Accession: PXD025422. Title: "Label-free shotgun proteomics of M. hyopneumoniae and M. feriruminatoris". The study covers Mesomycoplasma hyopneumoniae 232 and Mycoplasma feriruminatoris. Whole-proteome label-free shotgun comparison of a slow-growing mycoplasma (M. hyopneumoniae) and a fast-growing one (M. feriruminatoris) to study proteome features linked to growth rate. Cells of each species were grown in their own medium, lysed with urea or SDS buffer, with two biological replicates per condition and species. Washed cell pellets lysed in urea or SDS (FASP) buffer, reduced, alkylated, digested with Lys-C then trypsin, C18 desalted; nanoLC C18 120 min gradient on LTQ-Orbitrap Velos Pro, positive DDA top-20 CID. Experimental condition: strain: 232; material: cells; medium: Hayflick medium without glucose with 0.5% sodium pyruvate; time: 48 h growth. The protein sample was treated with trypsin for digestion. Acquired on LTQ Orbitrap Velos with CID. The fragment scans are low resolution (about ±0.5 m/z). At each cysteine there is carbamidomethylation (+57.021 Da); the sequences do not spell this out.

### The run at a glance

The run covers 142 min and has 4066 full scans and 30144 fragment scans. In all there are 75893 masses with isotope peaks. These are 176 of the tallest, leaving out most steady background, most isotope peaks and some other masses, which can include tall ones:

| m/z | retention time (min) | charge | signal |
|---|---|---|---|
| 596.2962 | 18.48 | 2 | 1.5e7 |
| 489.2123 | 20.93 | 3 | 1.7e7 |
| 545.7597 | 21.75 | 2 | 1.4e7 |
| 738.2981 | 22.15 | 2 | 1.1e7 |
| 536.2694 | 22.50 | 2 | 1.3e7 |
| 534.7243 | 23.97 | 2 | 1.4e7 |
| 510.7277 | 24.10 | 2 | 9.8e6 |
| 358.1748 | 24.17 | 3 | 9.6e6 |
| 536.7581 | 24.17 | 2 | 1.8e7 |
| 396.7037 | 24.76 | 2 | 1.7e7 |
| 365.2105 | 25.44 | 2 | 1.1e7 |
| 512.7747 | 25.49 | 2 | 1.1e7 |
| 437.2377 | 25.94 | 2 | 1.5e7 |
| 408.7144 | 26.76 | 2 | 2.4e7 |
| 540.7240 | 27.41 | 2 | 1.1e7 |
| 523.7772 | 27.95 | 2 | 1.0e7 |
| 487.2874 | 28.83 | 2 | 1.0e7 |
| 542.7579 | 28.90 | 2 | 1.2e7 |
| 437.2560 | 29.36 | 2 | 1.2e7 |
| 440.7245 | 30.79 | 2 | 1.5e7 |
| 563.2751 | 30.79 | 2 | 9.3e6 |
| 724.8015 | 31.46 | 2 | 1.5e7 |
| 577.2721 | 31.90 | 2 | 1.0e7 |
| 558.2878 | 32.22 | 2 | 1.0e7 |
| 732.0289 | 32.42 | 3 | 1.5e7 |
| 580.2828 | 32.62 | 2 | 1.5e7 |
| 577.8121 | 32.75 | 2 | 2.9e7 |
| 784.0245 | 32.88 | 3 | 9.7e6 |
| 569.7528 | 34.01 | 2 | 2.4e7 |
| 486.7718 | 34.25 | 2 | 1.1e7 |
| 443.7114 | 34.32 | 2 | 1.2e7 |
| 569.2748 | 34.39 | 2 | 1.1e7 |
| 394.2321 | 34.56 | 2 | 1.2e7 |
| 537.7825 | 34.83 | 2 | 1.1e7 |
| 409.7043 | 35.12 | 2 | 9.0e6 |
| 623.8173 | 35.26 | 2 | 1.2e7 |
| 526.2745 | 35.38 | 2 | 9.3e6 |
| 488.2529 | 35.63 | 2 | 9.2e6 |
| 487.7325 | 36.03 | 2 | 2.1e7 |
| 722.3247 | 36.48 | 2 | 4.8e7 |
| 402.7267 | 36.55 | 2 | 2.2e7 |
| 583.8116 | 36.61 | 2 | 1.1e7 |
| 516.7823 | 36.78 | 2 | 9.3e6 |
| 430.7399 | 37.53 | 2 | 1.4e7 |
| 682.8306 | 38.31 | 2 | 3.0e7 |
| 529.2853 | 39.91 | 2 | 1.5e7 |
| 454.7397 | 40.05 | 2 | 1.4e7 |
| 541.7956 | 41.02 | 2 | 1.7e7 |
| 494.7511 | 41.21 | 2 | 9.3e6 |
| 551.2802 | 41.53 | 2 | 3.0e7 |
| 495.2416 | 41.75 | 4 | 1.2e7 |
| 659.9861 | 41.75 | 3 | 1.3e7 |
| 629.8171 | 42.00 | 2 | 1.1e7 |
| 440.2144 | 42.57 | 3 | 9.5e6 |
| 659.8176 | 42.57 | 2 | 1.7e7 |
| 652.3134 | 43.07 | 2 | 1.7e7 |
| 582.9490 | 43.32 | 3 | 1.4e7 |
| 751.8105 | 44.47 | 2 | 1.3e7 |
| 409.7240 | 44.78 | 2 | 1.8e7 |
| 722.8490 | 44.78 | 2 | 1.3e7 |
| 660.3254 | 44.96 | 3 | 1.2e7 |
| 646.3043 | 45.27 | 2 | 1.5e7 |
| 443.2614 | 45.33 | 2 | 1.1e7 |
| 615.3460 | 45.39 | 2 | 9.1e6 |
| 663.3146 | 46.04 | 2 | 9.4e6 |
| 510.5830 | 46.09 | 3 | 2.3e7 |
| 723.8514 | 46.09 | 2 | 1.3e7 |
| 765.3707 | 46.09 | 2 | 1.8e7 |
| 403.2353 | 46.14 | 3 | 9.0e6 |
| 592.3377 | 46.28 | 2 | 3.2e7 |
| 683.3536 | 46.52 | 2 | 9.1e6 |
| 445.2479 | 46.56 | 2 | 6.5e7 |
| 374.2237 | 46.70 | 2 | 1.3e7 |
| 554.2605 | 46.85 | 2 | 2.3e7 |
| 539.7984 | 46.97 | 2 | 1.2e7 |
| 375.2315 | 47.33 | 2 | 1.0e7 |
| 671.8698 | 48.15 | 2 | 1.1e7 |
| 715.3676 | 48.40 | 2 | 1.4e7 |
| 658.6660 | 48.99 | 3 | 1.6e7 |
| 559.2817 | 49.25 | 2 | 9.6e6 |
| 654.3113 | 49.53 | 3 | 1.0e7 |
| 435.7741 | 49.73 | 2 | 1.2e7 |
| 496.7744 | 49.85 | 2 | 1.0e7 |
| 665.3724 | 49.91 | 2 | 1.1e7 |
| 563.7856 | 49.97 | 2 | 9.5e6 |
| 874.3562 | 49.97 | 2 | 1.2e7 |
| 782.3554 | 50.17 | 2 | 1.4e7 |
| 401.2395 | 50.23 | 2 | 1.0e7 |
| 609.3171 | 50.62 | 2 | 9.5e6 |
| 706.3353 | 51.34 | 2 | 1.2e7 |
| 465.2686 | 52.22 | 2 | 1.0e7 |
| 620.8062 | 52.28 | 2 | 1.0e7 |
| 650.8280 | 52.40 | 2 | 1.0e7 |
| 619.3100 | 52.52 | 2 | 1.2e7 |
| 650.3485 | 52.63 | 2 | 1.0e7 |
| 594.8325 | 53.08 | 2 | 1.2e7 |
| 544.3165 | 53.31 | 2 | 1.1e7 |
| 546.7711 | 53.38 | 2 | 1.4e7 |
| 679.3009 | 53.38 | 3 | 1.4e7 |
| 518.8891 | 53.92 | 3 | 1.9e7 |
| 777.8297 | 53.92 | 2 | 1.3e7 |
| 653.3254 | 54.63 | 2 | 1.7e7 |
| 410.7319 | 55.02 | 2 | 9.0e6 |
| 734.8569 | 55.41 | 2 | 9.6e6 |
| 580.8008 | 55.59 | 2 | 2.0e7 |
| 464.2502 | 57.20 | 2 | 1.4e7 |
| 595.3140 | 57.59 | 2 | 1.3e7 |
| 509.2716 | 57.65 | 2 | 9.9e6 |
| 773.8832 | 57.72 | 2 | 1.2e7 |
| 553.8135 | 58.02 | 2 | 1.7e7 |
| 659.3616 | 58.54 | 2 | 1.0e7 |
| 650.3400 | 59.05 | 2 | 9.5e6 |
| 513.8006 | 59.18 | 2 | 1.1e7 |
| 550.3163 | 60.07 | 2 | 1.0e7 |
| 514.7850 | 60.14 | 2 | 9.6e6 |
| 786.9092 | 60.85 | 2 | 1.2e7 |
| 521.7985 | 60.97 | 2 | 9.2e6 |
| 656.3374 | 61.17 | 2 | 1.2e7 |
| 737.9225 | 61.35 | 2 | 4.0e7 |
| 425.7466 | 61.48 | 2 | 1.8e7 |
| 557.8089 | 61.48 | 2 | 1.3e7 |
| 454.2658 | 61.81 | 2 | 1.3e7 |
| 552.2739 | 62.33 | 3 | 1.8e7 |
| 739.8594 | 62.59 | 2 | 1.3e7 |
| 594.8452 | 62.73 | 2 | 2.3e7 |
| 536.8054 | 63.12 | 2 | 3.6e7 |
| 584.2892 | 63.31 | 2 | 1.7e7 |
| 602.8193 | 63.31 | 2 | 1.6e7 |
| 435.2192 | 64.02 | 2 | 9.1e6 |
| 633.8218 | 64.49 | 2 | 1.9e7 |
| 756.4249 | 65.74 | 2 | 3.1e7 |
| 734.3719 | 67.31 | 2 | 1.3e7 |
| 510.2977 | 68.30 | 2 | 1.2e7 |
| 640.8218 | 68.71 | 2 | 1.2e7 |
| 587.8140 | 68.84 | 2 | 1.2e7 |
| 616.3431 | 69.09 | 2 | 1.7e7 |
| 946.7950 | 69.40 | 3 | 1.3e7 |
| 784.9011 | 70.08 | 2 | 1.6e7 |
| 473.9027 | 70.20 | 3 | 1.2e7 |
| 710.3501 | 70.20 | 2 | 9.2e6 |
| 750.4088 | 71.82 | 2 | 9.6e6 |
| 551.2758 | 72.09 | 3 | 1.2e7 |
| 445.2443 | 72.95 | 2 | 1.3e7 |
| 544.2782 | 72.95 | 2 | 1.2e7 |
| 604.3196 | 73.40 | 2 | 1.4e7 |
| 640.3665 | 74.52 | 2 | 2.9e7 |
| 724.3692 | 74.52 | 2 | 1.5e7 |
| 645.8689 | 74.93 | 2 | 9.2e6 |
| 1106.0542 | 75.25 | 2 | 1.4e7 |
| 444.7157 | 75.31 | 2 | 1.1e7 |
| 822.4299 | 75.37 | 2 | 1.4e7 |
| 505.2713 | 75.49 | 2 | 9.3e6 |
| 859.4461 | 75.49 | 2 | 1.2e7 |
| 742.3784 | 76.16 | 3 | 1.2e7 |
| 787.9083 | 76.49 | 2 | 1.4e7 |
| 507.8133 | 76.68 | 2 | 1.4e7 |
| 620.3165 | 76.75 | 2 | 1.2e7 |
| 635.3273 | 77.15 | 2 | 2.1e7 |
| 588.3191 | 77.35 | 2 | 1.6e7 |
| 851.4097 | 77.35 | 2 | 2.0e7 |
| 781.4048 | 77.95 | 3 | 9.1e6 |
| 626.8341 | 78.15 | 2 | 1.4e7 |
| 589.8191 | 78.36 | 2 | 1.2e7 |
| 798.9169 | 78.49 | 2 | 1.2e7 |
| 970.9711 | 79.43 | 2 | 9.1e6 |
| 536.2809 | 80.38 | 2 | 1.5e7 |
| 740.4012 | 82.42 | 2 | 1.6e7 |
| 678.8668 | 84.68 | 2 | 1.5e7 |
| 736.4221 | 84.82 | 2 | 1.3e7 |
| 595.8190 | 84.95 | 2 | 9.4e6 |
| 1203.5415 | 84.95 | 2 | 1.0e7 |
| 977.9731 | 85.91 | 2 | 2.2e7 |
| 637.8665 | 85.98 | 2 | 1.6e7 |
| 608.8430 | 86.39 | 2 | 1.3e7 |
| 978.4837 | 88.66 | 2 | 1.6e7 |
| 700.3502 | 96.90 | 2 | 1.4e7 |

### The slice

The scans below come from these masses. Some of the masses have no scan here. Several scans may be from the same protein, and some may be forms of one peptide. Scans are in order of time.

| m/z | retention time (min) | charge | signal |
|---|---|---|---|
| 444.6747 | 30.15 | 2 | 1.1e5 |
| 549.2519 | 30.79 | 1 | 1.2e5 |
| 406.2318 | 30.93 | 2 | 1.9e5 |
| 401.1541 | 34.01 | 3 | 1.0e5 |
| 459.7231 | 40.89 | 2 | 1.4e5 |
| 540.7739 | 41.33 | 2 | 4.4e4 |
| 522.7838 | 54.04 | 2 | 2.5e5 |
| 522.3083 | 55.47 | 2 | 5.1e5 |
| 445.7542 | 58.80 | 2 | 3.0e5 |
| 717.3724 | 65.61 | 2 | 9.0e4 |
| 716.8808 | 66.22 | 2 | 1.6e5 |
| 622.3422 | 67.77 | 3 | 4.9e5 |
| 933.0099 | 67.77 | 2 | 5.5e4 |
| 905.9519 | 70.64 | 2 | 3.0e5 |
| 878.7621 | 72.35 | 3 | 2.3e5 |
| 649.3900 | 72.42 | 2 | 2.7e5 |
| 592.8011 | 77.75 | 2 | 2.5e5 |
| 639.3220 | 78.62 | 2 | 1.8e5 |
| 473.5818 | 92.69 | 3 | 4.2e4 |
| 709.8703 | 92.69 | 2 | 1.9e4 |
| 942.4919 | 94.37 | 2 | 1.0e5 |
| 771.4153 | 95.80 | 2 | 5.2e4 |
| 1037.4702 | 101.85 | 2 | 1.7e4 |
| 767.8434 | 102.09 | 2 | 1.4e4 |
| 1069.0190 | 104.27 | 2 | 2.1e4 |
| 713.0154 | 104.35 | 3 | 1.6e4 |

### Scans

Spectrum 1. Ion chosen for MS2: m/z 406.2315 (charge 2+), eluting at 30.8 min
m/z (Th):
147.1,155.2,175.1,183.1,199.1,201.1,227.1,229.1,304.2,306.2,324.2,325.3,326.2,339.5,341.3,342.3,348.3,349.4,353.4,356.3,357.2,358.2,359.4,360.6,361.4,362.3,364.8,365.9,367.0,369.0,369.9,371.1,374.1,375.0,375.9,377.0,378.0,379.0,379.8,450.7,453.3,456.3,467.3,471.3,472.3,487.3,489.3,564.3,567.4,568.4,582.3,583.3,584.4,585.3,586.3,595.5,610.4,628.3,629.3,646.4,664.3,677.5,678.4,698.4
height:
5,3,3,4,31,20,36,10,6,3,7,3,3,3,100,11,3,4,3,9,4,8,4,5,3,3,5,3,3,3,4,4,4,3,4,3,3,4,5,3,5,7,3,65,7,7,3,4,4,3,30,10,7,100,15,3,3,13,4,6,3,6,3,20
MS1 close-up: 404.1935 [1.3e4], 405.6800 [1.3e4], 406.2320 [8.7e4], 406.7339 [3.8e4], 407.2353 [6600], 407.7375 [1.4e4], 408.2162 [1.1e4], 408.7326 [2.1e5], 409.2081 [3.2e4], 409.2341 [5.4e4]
Best hit: ILEDPPK
Confidence in the match: 99%
Protein: DNA polymerase III subunit (mhp119, Q601T2, Mesomycoplasma hyopneumoniae)
Ion assignments: y5 585.3; y3 341.3; b4 471.3; b2 227.1; a2 199.1; y6 698.4; y5 M+1 586.3; y4(2+) 229.1; b3 356.3; y4 456.3; b4 M+1 472.3; b4-H2O 453.3; y5-H2O 567.4

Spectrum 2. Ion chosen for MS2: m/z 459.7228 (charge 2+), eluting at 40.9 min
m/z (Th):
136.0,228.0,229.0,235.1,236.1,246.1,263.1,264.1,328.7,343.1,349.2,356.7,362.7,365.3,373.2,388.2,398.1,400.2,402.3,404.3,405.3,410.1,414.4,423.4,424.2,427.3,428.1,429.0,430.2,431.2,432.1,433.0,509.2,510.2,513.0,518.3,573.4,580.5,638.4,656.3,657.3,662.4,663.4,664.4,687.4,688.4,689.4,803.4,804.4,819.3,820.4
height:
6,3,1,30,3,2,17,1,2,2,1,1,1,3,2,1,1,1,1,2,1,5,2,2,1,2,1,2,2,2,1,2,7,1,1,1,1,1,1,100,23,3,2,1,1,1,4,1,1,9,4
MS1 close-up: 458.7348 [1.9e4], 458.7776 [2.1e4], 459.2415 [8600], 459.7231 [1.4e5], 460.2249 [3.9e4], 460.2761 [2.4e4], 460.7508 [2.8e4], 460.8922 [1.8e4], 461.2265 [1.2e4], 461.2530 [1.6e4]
Best hit: VYFCTTK
Confidence in the match: 95%
Protein: Putattive pts system, fructose-specific IIABC component (mhp490, Q600G5, Mesomycoplasma hyopneumoniae)
Ion assignments: y5 656.3; a2 235.1; y5 M+1 657.3; b2 263.1; y6 819.3; y4 509.2; immonium Y 136.0; y6 M+1 820.4; y4 M+1 510.2

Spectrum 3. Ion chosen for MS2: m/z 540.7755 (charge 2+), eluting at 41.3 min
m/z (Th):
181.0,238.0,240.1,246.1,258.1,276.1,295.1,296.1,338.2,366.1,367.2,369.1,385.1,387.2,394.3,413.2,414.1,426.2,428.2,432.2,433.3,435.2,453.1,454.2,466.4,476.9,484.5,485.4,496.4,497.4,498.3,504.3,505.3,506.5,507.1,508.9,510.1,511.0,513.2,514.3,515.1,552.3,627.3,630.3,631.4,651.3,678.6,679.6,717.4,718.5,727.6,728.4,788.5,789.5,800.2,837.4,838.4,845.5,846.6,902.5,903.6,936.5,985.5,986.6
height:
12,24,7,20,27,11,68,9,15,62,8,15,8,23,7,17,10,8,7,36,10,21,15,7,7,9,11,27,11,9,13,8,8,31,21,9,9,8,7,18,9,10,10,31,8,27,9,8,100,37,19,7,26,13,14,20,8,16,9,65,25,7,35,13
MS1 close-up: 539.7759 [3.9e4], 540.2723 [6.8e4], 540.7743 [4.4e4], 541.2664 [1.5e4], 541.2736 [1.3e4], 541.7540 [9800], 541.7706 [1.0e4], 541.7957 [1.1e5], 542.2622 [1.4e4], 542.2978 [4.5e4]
Best hit: no peptide assigned

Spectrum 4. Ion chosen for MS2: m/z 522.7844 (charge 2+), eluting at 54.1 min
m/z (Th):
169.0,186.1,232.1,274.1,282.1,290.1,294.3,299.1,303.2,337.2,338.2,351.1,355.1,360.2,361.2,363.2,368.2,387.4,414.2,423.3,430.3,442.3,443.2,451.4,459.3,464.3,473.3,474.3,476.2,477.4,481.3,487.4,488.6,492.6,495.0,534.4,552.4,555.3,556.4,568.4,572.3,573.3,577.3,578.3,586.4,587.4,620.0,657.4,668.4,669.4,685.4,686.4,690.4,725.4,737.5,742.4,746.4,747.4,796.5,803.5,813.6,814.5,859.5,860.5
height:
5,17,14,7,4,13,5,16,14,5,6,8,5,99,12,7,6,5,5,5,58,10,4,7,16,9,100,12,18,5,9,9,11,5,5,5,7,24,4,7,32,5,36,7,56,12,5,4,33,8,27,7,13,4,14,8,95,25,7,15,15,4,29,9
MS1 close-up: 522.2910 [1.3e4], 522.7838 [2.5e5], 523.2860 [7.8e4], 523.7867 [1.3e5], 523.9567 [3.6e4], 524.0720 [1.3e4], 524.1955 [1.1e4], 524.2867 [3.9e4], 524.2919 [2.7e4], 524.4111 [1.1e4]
Best hit: ANICIIGAGR
Confidence in the match: 99%
Protein: Potassium uptake protein (ktrA, Q5ZZZ4, Mesomycoplasma hyopneumoniae)
Ion assignments: y5 473.3; y4 360.2; y7 746.4; y8(2+) 430.3; y6 586.4; b6-NH3 668.4; b5 572.3; y8 859.5; b6 685.4; y7 M+1 747.4; b5-NH3 555.3; b2 186.1; b3 299.1; b4 459.3; b8 813.6; y3 303.2; y2 232.1; y5 M+1 474.3; y4 M+1 361.2; y6 M+1 587.4; b4-NH3 442.3; y9(2+) 487.4; y8 M+1 860.5; b7 742.4; b6-NH3 M+1 669.4; y6-H2O 568.4; b8-NH3 796.5; b6 M+1 686.4; b2-NH3 169.0; b5 M+1 573.3; b7-NH3 725.4; b8 M+1 814.5; b3-NH3 282.1; b5-NH3 M+1 556.4; a6 657.4

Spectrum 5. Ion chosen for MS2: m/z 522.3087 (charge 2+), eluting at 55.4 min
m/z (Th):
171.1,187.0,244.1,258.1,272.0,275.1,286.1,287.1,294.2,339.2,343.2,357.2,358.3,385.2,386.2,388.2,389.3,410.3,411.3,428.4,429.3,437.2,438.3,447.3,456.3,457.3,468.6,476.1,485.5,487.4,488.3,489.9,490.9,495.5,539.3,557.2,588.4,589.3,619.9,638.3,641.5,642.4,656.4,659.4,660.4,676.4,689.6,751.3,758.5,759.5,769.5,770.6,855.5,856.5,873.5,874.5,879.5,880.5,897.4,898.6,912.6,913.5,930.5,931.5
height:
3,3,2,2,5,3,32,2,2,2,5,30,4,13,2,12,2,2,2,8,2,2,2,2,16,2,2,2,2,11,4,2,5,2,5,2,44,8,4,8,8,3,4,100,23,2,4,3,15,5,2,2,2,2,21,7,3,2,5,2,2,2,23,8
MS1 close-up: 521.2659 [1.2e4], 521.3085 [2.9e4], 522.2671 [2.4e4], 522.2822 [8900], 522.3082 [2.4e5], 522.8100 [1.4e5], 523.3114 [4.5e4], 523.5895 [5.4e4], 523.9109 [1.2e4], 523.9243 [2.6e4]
Best hit: IGDVATVLQK
Confidence in the match: 99%
Protein: Potassium uptake protein (ktrA, Q5ZZZ4, Mesomycoplasma hyopneumoniae)
Ion assignments: y6 659.4; y5 588.4; b3 286.1; a4 357.2; y9 930.5; y6 M+1 660.4; y8 873.5; b5 456.3; y7 758.5; b4 385.2; y3 388.2; y4 487.4; y5 M+1 589.3; y9 M+1 931.5; b7-H2O 638.3; y6-H2O 641.5; y8 M+1 874.5; y7 M+1 759.5; b9 897.4; b6-H2O 539.3; b7 656.4; y4 M+1 488.3; b2 171.1; y2 275.1; b9-H2O 879.5; b6 557.2; b5-H2O 438.3; b8 769.5; b9 M+1 898.6; b5 M+1 457.3; y3 M+1 389.3; b4 M+1 386.2

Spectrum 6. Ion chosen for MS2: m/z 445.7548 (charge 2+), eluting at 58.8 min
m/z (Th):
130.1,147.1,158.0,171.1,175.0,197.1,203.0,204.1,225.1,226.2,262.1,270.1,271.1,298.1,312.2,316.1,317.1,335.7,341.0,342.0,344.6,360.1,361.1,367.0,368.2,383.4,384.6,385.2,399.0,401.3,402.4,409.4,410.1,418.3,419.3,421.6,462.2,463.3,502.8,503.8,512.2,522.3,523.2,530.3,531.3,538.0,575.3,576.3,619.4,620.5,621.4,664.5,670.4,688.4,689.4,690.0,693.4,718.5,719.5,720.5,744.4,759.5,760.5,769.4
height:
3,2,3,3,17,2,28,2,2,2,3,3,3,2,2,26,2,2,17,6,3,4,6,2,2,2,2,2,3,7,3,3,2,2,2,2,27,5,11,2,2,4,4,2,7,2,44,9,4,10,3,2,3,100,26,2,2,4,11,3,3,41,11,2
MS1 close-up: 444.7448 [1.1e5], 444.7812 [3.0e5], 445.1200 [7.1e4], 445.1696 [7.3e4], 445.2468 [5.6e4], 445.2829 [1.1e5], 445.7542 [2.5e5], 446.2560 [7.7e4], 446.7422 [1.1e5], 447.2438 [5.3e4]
Best hit: MALLTVDK
Confidence in the match: 99%
Protein: Potassium uptake protein (ktrA, Q5ZZZ4, Mesomycoplasma hyopneumoniae)
Ion assignments: y6 688.4; y5 575.3; y7 759.5; b2 203.0; y4 462.2; b3 316.1; y6 M+1 689.4; a2 175.0; y7 M+1 760.5; y5 M+1 576.3; a4 401.3; y3 361.1; y4 M+1 463.3; y1-NH3 130.1; b7 744.4; y6-H2O 670.4; y2 262.1; b3-H2O 298.1; b5 530.3; y1 147.1

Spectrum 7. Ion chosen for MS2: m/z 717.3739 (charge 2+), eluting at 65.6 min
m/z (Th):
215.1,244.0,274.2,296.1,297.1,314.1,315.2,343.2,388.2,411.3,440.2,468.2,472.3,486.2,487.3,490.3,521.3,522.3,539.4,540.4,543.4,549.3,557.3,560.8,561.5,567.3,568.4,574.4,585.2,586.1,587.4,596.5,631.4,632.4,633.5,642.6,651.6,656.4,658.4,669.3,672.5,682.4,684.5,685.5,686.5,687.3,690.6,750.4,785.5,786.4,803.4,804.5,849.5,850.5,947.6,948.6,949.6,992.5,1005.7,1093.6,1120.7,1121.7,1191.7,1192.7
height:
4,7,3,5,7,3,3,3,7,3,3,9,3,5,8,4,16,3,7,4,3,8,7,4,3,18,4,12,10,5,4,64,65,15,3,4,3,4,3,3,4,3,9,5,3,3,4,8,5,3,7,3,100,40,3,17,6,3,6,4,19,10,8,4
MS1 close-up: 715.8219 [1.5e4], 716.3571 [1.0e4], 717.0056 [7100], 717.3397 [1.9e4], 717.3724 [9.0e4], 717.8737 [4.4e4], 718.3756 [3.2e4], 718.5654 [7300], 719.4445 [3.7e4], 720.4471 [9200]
Best hit: EIAN[Deamidated]GVFAGSVNVR
Confidence in the match: 99%
Protein: Potassium uptake protein (ktrA, Q5ZZZ4, Mesomycoplasma hyopneumoniae)
Ion assignments: y8 849.5; y6 631.4; y12(2+) 596.5; y8 M+1 850.5; y11 1120.7; b6-H2O 567.3; y9 948.6; y6 M+1 632.4; y5 574.4; y11 M+1 1121.7; b6 585.2; b5-H2O 468.2; y7-H2O 684.5; y4 487.3; y12 1191.7; y3 388.2; b8 803.4; y10 1005.7; y9 M+1 949.6; b8-H2O 785.5; b5 486.2; b6 M+1 586.1; y11(2+) 560.8; y12 M+1 1192.7; a2 215.1; b10 947.6; b4-H2O 411.3; y2 274.2; b8 M+1 804.5; b3 314.1

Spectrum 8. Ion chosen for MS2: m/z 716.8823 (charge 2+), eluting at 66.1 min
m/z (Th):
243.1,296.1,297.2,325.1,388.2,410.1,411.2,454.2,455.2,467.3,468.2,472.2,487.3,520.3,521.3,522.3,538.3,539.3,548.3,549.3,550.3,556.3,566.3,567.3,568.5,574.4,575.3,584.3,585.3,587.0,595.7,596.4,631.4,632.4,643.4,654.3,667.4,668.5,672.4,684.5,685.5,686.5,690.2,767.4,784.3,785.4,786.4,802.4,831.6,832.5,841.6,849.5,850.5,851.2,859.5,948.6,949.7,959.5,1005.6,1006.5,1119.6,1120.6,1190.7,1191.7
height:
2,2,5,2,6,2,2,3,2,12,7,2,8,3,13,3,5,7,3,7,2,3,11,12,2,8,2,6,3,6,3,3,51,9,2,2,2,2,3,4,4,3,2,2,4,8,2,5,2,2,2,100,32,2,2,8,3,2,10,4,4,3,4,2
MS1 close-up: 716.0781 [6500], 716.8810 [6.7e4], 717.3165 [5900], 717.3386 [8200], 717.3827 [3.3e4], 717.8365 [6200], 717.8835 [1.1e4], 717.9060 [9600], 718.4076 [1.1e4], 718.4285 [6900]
Compared with scan 7, this peptide measures about 0.98 Da lighter. Shared peaks include scan 7's y3, y4, y5, y6, y8, y9 and y10.
Best hit: EIANGVFAGSVNVR
Confidence in the match: 99%
Protein: Potassium uptake protein (ktrA, Q5ZZZ4, Mesomycoplasma hyopneumoniae)
Ion assignments: y8 849.5; y6 631.4; y8 M+1 850.5; b5-H2O 467.3; b6-NH3 567.3; b6-H2O 566.3; y10 1005.6; y6 M+1 632.4; y4 487.3; y5 574.4; y9 948.6; b8-NH3 785.4; y3 388.2; b6 584.3; b8 802.4; y11 1119.6; b8-H2O 784.3; y12 1190.7; y7-H2O 684.5; y10 M+1 1006.5; y11 M+1 1120.6; y9 M+1 949.7; b6 M+1 585.3; b3-H2O 296.1; b9 859.5; b9-H2O 841.6; b2 243.1; b8-NH3 M+1 786.4; b4-NH3 411.2; y5 M+1 575.3; y12 M+1 1191.7

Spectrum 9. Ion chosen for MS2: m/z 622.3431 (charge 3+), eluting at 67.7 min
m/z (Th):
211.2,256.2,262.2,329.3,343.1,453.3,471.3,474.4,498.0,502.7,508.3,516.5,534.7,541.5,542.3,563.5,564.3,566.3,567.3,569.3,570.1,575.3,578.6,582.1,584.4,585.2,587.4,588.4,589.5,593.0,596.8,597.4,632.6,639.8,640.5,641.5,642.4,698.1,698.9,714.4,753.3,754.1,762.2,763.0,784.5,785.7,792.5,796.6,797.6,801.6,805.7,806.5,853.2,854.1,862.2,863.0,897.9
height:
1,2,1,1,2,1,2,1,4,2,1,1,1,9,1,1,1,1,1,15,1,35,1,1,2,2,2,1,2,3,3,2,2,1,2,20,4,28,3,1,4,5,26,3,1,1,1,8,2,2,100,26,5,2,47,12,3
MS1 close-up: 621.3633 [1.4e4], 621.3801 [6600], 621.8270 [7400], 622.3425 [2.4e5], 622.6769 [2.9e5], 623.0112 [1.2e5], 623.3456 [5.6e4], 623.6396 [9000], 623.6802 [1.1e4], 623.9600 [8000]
Best hit: AAISQLAESGHNVIVIDK
Confidence in the match: 99%
Protein: Potassium uptake protein (ktrA, Q5ZZZ4, Mesomycoplasma hyopneumoniae)
Ion assignments: y15(2+) 805.7; y16(2+) 862.2; y16(3+) 575.3; y13(2+) 698.1; y14(2+) 762.2; y12(2+) 641.5; y5-H2O or y16-H2O(3+) 569.3; y10(2+) 541.5; y15-H2O(2+) 796.6; y9(2+) 498.0; y11-H2O(2+) 596.8; y5 587.4; y5 M+1 588.4

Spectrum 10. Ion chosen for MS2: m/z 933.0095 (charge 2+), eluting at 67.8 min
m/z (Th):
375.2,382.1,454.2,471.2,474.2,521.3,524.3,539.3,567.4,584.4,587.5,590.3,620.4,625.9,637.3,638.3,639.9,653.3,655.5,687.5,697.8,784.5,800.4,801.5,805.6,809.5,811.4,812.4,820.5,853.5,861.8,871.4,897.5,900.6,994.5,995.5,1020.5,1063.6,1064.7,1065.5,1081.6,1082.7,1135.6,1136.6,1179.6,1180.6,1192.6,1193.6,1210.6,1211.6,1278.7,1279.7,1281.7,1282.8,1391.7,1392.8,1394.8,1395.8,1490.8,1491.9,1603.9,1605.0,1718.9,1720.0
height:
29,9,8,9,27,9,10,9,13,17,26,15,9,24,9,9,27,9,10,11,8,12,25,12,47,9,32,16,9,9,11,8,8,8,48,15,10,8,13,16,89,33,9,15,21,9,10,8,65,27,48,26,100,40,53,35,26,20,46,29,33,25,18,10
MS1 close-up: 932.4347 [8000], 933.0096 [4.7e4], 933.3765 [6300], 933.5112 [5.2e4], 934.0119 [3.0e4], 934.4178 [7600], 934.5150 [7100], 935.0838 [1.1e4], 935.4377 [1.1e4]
Best hit: AAISQLAESGHNVIVIDK
Confidence in the match: 99%
Protein: Potassium uptake protein (ktrA, Q5ZZZ4, Mesomycoplasma hyopneumoniae)
Ion assignments: y12 1281.7; y10 1081.6; y11 1210.6; b14 1391.7; y9 994.5; b13 1278.7; y15(2+) 805.6; b15 1490.8; y12 M+1 1282.8; b14 M+1 1392.8; b16 1603.9; y10 M+1 1082.7; y3 375.2; b15 M+1 1491.9; y11 M+1 1211.6; y4 474.2; b13(2+) 639.9; y5 587.5; b13 M+1 1279.7; y13 1394.8; b16 M+1 1605.0; y7 800.4; b12 1179.6; y13 M+1 1395.8; b17 1718.9; b6 584.4; b11 1065.5; y9 M+1 995.5; b12(2+) 590.3; b6-NH3 567.4; b8 784.5; y7 M+1 801.5; b7 655.5; y11-H2O 1192.6; b17 M+1 1720.0; b5 471.2; b7-H2O 637.3; b12 M+1 1180.6; b9-H2O 853.5; y10-H2O 1063.6; b9 871.4; y17(2+) 897.5; a10 900.6; b5-NH3 454.2

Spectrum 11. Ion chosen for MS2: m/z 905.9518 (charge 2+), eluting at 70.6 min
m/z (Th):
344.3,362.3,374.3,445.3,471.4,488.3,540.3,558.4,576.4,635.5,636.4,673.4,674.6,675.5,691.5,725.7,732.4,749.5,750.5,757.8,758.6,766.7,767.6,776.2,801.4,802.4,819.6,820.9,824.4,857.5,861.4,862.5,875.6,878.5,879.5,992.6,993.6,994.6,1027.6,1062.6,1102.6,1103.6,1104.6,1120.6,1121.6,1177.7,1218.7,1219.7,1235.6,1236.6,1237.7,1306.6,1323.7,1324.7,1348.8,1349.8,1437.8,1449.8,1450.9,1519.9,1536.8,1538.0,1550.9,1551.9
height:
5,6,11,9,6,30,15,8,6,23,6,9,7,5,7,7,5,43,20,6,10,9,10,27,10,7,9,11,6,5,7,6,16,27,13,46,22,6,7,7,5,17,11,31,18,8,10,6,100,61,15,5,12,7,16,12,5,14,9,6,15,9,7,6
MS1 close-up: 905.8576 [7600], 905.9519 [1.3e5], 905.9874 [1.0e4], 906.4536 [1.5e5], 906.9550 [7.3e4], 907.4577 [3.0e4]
Best hit: FLTTLDQNENFNVQK
Confidence in the match: 99%
Protein: DNA polymerase III subunit (mhp119, Q601T2, Mesomycoplasma hyopneumoniae)
Ion assignments: y10 1235.6; y10 M+1 1236.6; y8 992.6; y6 749.5; y9 1120.6; y4 488.3; y13(2+) 776.2; y7 878.5; y5 635.5; y8 M+1 993.6; y6 M+1 750.5; y9 M+1 1121.6; y9-NH3 1103.6; y11 1348.8; b13 1536.8; y12 1449.8; y7 M+1 879.5; y11 M+1 1349.8; b11 1323.7; y3 374.3; y9-NH3 M+1 1104.6; b7-H2O 801.4; y10-NH3 1218.7; b4-H2O 445.3; b6-H2O 673.4; b7 819.6; y12 M+1 1450.9; b5-H2O 558.4; b11 M+1 1324.7; y12(2+) 725.7; b6 691.5; b9 1062.6; y13 1550.9; y4-NH3 471.4; y13 M+1 1551.9; y5 M+1 636.4; y10-NH3 M+1 1219.7; b3 362.3; b13-NH3 1519.9; b5 576.4; b3-H2O 344.3; b12 1437.8; b11-NH3 1306.6; y9-H2O 1102.6; y6-NH3 732.4

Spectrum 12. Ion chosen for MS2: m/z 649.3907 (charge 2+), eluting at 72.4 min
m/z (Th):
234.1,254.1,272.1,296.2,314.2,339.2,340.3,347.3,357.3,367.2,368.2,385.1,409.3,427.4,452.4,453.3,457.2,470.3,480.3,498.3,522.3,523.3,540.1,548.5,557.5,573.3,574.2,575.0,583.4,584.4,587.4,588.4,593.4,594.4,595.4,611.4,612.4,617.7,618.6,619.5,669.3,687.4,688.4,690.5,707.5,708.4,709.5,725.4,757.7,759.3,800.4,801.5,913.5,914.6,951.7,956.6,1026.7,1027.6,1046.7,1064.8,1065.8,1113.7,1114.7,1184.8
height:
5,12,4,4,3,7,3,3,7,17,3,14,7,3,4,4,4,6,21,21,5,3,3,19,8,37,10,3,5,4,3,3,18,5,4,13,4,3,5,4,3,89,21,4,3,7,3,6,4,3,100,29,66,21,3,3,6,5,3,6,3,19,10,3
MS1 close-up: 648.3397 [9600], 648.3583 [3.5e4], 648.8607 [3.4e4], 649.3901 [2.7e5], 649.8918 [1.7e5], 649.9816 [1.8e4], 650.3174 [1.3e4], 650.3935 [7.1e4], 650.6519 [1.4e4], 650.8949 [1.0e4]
Best hit: IASIILNPEISK
Confidence in the match: 99%
Protein: Putattive pts system, fructose-specific IIABC component (mhp490, Q600G5, Mesomycoplasma hyopneumoniae)
Ion assignments: y7 800.4; y6 687.4; y8 913.5; y5 573.3; y7 M+1 801.5; y8 M+1 914.6; y6 M+1 688.4; b5-H2O 480.3; b5 498.3; y10 1113.7; y10-H2O(2+) 548.5; b6-H2O 593.4; b4-H2O 367.2; b4 385.1; b6 611.4; b3-H2O 254.1; y5 M+1 574.2; y10 M+1 1114.7; y10(2+) 557.5; a4 357.3; b7-NH3 708.4; b10 1064.8; a5 470.3; y9 1026.7; b7 725.4; b6-H2O M+1 594.4; y2 234.1; a6 583.4; b3 272.1; b6 M+1 612.4; y11 1184.8; y3 347.3; y6-H2O 669.3; b7-NH3 M+1 709.5; b10 M+1 1065.8; b7-H2O 707.5; b9 951.7; b10-H2O 1046.7

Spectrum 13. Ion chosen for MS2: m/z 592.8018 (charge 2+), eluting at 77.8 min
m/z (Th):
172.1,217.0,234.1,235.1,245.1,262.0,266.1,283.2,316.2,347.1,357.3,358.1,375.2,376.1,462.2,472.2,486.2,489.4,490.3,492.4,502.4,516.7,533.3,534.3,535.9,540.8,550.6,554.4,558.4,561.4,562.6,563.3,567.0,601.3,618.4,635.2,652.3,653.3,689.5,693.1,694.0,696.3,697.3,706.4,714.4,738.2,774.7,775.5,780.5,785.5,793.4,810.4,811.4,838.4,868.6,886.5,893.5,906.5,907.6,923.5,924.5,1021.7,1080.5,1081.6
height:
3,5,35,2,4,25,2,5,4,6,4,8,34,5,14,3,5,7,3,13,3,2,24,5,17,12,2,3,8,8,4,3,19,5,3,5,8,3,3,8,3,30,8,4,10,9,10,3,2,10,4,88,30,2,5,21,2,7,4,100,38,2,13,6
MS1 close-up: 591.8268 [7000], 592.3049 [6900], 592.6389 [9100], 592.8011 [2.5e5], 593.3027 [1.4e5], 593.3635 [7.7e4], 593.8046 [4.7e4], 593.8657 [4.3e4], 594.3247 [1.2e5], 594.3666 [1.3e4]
Best hit: NFLNYADSLK
Confidence in the match: 99%
Protein: Potassium uptake protein (ktrA, Q5ZZZ4, Mesomycoplasma hyopneumoniae)
Ion assignments: y8 923.5; y7 810.4; y8 M+1 924.5; a2 234.1; b3 375.2; y6 696.3; y7 M+1 811.4; b2 262.0; y5 533.3; y9(2+) 535.9; y4 462.2; b3-NH3 358.1; b5 652.3; y6 M+1 697.3; y8-NH3 906.5; b3 M+1 376.1; b5-NH3 635.2; y5 M+1 534.3; y7-NH3 793.4; y8-NH3 M+1 907.6; b3-H2O 357.3; b6-NH3 706.4; b2-NH3 245.1; b5 M+1 653.3; b4-NH3 472.2; b7 838.4

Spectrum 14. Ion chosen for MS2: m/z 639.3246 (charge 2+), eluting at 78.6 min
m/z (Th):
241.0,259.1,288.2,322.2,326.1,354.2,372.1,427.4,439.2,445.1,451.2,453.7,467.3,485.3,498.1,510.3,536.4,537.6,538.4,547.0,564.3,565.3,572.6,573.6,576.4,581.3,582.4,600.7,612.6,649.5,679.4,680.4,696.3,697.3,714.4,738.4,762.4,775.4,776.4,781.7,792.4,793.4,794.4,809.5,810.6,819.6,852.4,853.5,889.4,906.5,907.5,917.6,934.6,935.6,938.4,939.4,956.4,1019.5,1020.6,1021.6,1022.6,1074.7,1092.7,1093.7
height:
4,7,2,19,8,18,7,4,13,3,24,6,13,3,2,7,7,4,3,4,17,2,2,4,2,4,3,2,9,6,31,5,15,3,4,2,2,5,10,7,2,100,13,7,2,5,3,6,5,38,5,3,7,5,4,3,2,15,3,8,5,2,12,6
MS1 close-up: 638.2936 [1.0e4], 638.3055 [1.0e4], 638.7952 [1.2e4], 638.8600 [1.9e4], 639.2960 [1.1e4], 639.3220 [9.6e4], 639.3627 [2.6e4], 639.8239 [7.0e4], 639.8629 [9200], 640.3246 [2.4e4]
Best hit: EEIINDLEFR
Confidence in the match: 99%
Protein: Putattive pts system, fructose-specific IIABC component (mhp490, Q600G5, Mesomycoplasma hyopneumoniae)
Ion assignments: y6 793.4; y7 906.5; y5 679.4; y3 451.2; y2 322.2; b3-H2O 354.2; y4 564.3; y8 1019.5; b6-H2O 696.3; b4-H2O 467.3; y6 M+1 794.4; y6-NH3 776.4; y8(2+) 510.3; b2 259.1; b7-H2O 809.5; b3 372.1; y7(2+) 453.7; y7-NH3 889.4; y7 M+1 907.5; y5 M+1 680.4; y6-H2O 775.4; b8-H2O 938.4; b2-H2O 241.0; b5-H2O 581.3; b6 714.4; b4 485.3; y8 M+1 1020.6; b7-H2O M+1 810.6; y4 M+1 565.3; b8 956.4

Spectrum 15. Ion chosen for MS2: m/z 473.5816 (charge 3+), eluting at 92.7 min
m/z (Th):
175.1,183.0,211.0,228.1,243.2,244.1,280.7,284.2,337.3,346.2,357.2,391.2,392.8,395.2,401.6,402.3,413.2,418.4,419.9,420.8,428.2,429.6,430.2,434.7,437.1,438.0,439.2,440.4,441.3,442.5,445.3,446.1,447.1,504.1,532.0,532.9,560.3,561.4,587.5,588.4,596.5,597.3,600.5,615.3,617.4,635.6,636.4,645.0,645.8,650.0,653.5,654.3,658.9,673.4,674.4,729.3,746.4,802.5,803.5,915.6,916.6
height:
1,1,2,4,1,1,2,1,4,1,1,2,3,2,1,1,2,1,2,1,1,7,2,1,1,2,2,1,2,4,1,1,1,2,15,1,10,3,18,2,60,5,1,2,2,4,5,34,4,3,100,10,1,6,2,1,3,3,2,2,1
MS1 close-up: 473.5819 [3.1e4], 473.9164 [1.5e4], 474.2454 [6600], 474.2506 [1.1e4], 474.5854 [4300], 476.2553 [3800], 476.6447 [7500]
Best hit: INEFLEIFEHK
Confidence in the match: 99%
Protein: DNA polymerase III subunit (mhp119, Q601T2, Mesomycoplasma hyopneumoniae)
Ion assignments: y10(2+) 653.5; y9(2+) 596.5; y9-H2O(2+) 587.5; y8(2+) 532.0; y4 560.3; y5 673.4; y5(2+) 337.3; b2 228.1; y4 M+1 561.4; b6 746.4; y6-H2O(2+) 392.8; y6 802.5; y7 915.6; y5 M+1 674.4; y6 M+1 803.5; y7 M+1 916.6

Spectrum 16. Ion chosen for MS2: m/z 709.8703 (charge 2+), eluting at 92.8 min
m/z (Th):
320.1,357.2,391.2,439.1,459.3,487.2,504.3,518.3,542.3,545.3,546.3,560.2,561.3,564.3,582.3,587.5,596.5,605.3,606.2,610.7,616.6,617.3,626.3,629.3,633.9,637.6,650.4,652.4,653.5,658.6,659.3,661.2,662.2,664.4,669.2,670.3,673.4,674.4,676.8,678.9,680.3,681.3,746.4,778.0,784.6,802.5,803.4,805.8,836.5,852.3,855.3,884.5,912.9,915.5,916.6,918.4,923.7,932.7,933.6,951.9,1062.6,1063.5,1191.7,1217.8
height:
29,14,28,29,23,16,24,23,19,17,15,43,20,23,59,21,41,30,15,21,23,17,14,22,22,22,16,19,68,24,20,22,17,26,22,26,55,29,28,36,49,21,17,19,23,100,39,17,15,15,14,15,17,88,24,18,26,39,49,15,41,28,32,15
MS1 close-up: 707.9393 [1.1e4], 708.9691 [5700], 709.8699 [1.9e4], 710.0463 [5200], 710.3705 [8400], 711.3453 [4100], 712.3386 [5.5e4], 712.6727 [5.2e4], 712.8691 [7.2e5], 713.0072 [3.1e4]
The same neutral mass as scan 15, in a different charge state and at about the same time. The peaks in common include that scan's b6, y4, y5, y6, y7, y9(2+) and y10(2+).
Best hit: INEFLEIFEHK
Confidence in the match: 99%
Protein: DNA polymerase III subunit (mhp119, Q601T2, Mesomycoplasma hyopneumoniae)
Ion assignments: y6 802.5; y7 915.5; y10(2+) 653.5; y5 673.4; y4 560.2; y8 1062.6; y9(2+) 596.5; y6 M+1 803.4; y9 1191.7; y5 M+1 674.4; y8 M+1 1063.5; y7 M+1 916.6; b4 504.3; y4 M+1 561.3; y4-H2O 542.3; b5 617.3; b6 746.4; b4-NH3 487.2; b3 357.2

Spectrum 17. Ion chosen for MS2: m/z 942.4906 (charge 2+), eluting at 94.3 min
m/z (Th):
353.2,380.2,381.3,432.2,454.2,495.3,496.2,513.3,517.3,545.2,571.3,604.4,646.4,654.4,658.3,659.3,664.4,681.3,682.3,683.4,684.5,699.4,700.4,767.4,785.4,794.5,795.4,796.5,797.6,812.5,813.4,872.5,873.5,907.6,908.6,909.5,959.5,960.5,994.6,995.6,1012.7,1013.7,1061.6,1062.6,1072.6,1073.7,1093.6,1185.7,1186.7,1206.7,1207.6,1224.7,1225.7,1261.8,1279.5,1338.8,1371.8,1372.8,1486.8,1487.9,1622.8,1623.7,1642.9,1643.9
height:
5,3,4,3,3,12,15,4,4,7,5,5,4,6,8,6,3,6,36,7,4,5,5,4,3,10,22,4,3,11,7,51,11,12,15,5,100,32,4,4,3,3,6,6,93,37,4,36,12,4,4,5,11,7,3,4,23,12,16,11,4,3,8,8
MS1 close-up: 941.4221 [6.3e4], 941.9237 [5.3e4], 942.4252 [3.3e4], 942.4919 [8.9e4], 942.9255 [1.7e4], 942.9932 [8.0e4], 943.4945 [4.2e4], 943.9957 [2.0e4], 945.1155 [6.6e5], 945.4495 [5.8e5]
Best hit: QIGVDWIISPEEEAGIK
Confidence in the match: 99%
Protein: Potassium uptake protein (ktrA, Q5ZZZ4, Mesomycoplasma hyopneumoniae)
Ion assignments: y9 959.5; y10 1072.6; y8 872.5; y10 M+1 1073.7; y11 1185.7; b6-NH3 682.3; y9 M+1 960.5; y12 1371.8; b7-NH3 795.4; y13 1486.8; b5-NH3 496.2; b8-NH3 908.6; b8-H2O 907.6; y12 M+1 1372.8; b5-H2O 495.3; y11 M+1 1186.7; y8 M+1 873.5; y13 M+1 1487.9; b7 812.5; b7-H2O 794.5; y15 1642.9; y15 M+1 1643.9; b7 M+1 813.4; b6-NH3 M+1 683.4; b6-H2O 681.3; b8-NH3 M+1 909.5; b6 699.4; b7-NH3 M+1 796.5; y5 517.3; b9-NH3 995.6; b9-H2O 994.6; b4-NH3 381.3; y6 646.4; b5 513.3; b9 1012.7; b4-H2O 380.2

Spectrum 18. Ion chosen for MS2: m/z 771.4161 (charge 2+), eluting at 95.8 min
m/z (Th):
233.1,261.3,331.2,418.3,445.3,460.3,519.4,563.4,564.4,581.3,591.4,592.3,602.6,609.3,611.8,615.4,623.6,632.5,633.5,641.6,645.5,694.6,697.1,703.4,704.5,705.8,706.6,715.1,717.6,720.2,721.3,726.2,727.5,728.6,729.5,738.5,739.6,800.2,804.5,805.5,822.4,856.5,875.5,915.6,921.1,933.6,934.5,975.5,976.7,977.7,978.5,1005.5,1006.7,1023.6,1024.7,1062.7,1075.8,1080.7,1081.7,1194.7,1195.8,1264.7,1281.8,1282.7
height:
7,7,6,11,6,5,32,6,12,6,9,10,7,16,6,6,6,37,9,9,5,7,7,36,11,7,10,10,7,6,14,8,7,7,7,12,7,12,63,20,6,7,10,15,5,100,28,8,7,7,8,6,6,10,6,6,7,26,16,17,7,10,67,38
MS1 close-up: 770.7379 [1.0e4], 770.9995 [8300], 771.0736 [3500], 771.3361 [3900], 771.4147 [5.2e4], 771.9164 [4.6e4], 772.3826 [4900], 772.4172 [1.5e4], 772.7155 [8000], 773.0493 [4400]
Best hit: IFSNFETAITSIAK
Confidence in the match: 99%
Protein: DNA polymerase III subunit (mhp119, Q601T2, Mesomycoplasma hyopneumoniae)
Ion assignments: y9 933.6; y12 1281.8; y8 804.5; y12 M+1 1282.7; y6 632.5; y7 703.4; y5 519.4; y9 M+1 934.5; y10 1080.7; y8 M+1 805.5; y11 1194.7; b5 609.3; y10 M+1 1081.7; y9-H2O 915.6; b6-NH3 721.3; b6 738.5; y4 418.3; y7 M+1 704.5; y12-NH3 1264.7; b9 1023.6; y13(2+) 715.1; b5-NH3 592.3; y6 M+1 633.5; b5-H2O 591.4; y12(2+) 641.6; b2 261.3; y11 M+1 1195.8; b6 M+1 739.6; a5 581.3; b9-H2O 1005.5; b9 M+1 1024.7; b7-NH3 822.4; y6-NH3 615.4; b4-NH3 445.3; y10-H2O 1062.7

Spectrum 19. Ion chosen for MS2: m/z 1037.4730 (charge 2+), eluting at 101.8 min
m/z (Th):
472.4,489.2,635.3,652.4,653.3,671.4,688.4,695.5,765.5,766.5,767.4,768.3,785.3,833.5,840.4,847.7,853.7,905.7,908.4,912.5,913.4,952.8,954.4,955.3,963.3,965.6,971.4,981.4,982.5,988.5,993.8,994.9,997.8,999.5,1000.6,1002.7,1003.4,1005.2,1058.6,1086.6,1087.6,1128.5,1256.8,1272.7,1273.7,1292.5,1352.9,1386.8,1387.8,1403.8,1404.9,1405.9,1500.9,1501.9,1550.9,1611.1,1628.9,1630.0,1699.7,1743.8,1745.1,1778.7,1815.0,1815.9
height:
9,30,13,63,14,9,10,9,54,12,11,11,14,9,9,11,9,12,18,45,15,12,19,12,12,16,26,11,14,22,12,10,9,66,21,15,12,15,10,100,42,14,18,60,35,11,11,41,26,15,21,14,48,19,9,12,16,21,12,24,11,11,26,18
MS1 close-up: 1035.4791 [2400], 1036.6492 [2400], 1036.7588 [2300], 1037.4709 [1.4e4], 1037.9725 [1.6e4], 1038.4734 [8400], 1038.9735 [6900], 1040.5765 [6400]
Best hit: MQADQNNWSSFLYNLDK
Confidence in the match: 99%
Protein: DNA polymerase III subunit (mhp119, Q601T2, Mesomycoplasma hyopneumoniae)
Ion assignments: y9 1086.6; y8 999.5; y5 652.4; y10 1272.7; y6 765.5; y12 1500.9; y7 912.5; y9 M+1 1087.6; y11 1386.8; y10 M+1 1273.7; y4 489.2; y11 M+1 1387.8; b8-NH3 971.4; y15 1815.0; y14 1743.8; b8 988.5; y8 M+1 1000.6; y12 M+1 1501.9; y15 M+1 1815.9; y13 1628.9; y7 M+1 913.4; y5 M+1 653.3; y8-NH3 982.5; b7-NH3 785.3; y5-NH3 635.3; y6 M+1 766.5; b14 1699.7; b11-NH3 1292.5; b6 688.4; b9-NH3 1058.6; b6-NH3 671.4; y4-NH3 472.4

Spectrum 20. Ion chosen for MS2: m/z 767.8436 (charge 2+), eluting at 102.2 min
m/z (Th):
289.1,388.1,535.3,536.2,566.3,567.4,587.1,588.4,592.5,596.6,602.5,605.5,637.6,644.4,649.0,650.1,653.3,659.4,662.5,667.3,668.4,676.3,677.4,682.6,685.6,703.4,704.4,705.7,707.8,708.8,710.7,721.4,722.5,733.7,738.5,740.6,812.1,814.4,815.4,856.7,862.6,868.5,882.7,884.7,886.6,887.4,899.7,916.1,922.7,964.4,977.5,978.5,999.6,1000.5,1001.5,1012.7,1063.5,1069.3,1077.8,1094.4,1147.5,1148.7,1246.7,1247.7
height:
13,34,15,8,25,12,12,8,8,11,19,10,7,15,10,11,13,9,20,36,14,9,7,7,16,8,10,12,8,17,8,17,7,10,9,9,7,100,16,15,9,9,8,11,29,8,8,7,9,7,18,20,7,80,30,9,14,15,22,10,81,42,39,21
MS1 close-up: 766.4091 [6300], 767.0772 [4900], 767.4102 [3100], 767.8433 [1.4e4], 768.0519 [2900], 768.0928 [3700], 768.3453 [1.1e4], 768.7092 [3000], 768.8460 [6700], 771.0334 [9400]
Best hit: CQVFWFTEFDR
Confidence in the match: 99%
Protein: DNA polymerase III subunit (mhp119, Q601T2, Mesomycoplasma hyopneumoniae)
Ion assignments: y6 814.4; y8 1147.5; y7 1000.5; y8 M+1 1148.7; y9 1246.7; y5 667.3; b3 388.1; y7 M+1 1001.5; y4 566.3; y9 M+1 1247.7; b5 721.4; y6 M+1 815.4; b4 535.3; y5 M+1 668.4; b2 289.1; y4 M+1 567.4; b5-NH3 704.4; b6 868.5; b5-H2O 703.4; b5 M+1 722.5

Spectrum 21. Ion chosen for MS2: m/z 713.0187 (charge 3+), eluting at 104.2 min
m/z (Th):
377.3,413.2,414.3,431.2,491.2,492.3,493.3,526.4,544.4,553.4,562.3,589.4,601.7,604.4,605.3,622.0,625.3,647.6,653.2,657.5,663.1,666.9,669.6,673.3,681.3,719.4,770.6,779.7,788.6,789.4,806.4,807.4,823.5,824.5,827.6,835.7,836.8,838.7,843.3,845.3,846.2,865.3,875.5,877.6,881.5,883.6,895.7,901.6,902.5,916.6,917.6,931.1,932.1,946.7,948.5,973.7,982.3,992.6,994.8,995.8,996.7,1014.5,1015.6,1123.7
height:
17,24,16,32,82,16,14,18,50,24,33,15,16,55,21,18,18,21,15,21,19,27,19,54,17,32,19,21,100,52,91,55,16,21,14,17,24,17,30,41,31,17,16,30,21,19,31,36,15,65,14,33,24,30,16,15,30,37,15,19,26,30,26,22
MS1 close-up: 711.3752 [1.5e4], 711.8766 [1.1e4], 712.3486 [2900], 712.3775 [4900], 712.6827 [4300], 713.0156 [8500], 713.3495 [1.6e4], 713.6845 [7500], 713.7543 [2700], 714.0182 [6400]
Best hit: EFATIEPIIMDASDINAMR
Confidence in the match: 99%
Protein: Potassium uptake protein (ktrA, Q5ZZZ4, Mesomycoplasma hyopneumoniae)
Ion assignments: y14(2+) 788.6; y7 806.4; y4 491.2; b17(2+) 916.6; y5 604.4; y7 M+1 807.4; b6-H2O 673.3; y15(2+) 845.3; y9 992.6; b8 901.6; b5 or y10(2+) 562.3; y17(2+) 931.1; y6 719.4; y16(2+) 895.7; y8 877.6; b9 1014.5; b18(2+) 982.3; y10 1123.7; b12-H2O(2+) 657.5; y5 M+1 605.3; b11-H2O(2+) 622.0; y3 377.3; y4 M+1 492.3; b8 M+1 902.5

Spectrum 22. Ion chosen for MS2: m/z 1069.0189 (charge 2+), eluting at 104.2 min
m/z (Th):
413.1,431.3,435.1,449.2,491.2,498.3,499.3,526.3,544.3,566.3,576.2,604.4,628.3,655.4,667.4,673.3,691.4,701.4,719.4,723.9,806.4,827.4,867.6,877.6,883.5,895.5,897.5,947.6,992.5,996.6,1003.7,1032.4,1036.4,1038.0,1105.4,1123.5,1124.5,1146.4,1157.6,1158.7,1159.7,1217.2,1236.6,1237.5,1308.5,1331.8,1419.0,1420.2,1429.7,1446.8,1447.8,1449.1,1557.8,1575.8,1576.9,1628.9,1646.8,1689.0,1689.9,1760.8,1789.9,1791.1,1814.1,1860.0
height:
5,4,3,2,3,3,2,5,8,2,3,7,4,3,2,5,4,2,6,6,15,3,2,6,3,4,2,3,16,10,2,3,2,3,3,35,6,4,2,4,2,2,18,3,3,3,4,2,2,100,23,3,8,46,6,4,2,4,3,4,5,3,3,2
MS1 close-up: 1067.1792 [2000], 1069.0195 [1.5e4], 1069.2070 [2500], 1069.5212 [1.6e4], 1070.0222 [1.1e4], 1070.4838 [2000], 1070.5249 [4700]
The same neutral mass as scan 21, at another charge and at about the same time. Shared peaks include that scan's y4, y5, y6, y7, y8, y9, y10 and y16(2+).
Best hit: EFATIEPIIMDASDINAMR
Confidence in the match: 99%
Protein: Potassium uptake protein (ktrA, Q5ZZZ4, Mesomycoplasma hyopneumoniae)
Ion assignments: y13 1446.8; y14 1575.8; y10 1123.5; y13 M+1 1447.8; y11 1236.6; y9 992.5; y7 806.4; b9-H2O 996.6; y14-H2O 1557.8; b5-H2O 544.3; y5 604.4; y6 719.4; y8 877.6; y14 M+1 1576.9; y10 M+1 1124.5; y13(2+) 723.9; y16 1789.9; b6 691.4; y16(2+) 895.5; b15-H2O 1628.9; b4-H2O 431.3; y15 1689.0; b16 1760.8; y16 M+1 1791.1; y15 M+1 1689.9; y4 491.2; y11 M+1 1237.5; b8-H2O 883.5; b15 1646.8; b4 449.2; y13-NH3 1429.7; y6-H2O 701.4

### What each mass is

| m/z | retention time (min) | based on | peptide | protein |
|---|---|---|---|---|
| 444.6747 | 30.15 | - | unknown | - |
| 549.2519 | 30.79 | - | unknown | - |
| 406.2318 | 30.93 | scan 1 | ILEDPPK | mhp119 |
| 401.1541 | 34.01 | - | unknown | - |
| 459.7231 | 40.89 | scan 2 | VYFCTTK | mhp490 |
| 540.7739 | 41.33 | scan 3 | unknown | - |
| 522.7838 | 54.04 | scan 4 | ANICIIGAGR | ktrA |
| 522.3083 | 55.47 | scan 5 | IGDVATVLQK | ktrA |
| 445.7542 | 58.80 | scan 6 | MALLTVDK | ktrA |
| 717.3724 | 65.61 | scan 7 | EIAN[Deamidated]GVFAGSVNVR | ktrA |
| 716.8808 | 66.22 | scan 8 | EIANGVFAGSVNVR | ktrA |
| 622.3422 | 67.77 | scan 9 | AAISQLAESGHNVIVIDK | ktrA |
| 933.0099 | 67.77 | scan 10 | AAISQLAESGHNVIVIDK | ktrA |
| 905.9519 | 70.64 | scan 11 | FLTTLDQNENFNVQK | mhp119 |
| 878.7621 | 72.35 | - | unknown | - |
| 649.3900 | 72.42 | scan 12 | IASIILNPEISK | mhp490 |
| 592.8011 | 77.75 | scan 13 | NFLNYADSLK | ktrA |
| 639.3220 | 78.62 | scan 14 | EEIINDLEFR | mhp490 |
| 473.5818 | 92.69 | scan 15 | INEFLEIFEHK | mhp119 |
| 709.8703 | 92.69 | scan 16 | INEFLEIFEHK | mhp119 |
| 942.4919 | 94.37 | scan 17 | QIGVDWIISPEEEAGIK | ktrA |
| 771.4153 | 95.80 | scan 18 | IFSNFETAITSIAK | mhp119 |
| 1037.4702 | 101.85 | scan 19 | MQADQNNWSSFLYNLDK | mhp119 |
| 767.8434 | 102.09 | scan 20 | CQVFWFTEFDR | mhp119 |
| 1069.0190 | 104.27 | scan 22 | EFATIEPIIMDASDINAMR | ktrA |
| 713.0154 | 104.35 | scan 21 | EFATIEPIIMDASDINAMR | ktrA |

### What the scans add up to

- Scans 1, 11, 15, 16, 18, 19 and 20: 6 peptides of DNA polymerase III subunit (mhp119, Q601T2, Mesomycoplasma hyopneumoniae). These scans cover residues 1-17, 39-49, 106-112, 134-144, 167-180 and 265-279 of its 290 residues.
- Scans 2, 12 and 14: 3 peptides of Putattive pts system, fructose-specific IIABC component (mhp490, Q600G5, Mesomycoplasma hyopneumoniae). These scans cover residues 39-48, 118-129 and 242-248 of its 660 residues.
- Scans 4, 5, 6, 7, 8, 9, 10, 13, 17, 21 and 22: 8 peptides of Potassium uptake protein (ktrA, Q5ZZZ4, Mesomycoplasma hyopneumoniae). These scans cover residues 4-13, 17-34, 44-62, 117-165 and 216-225 of its 231 residues.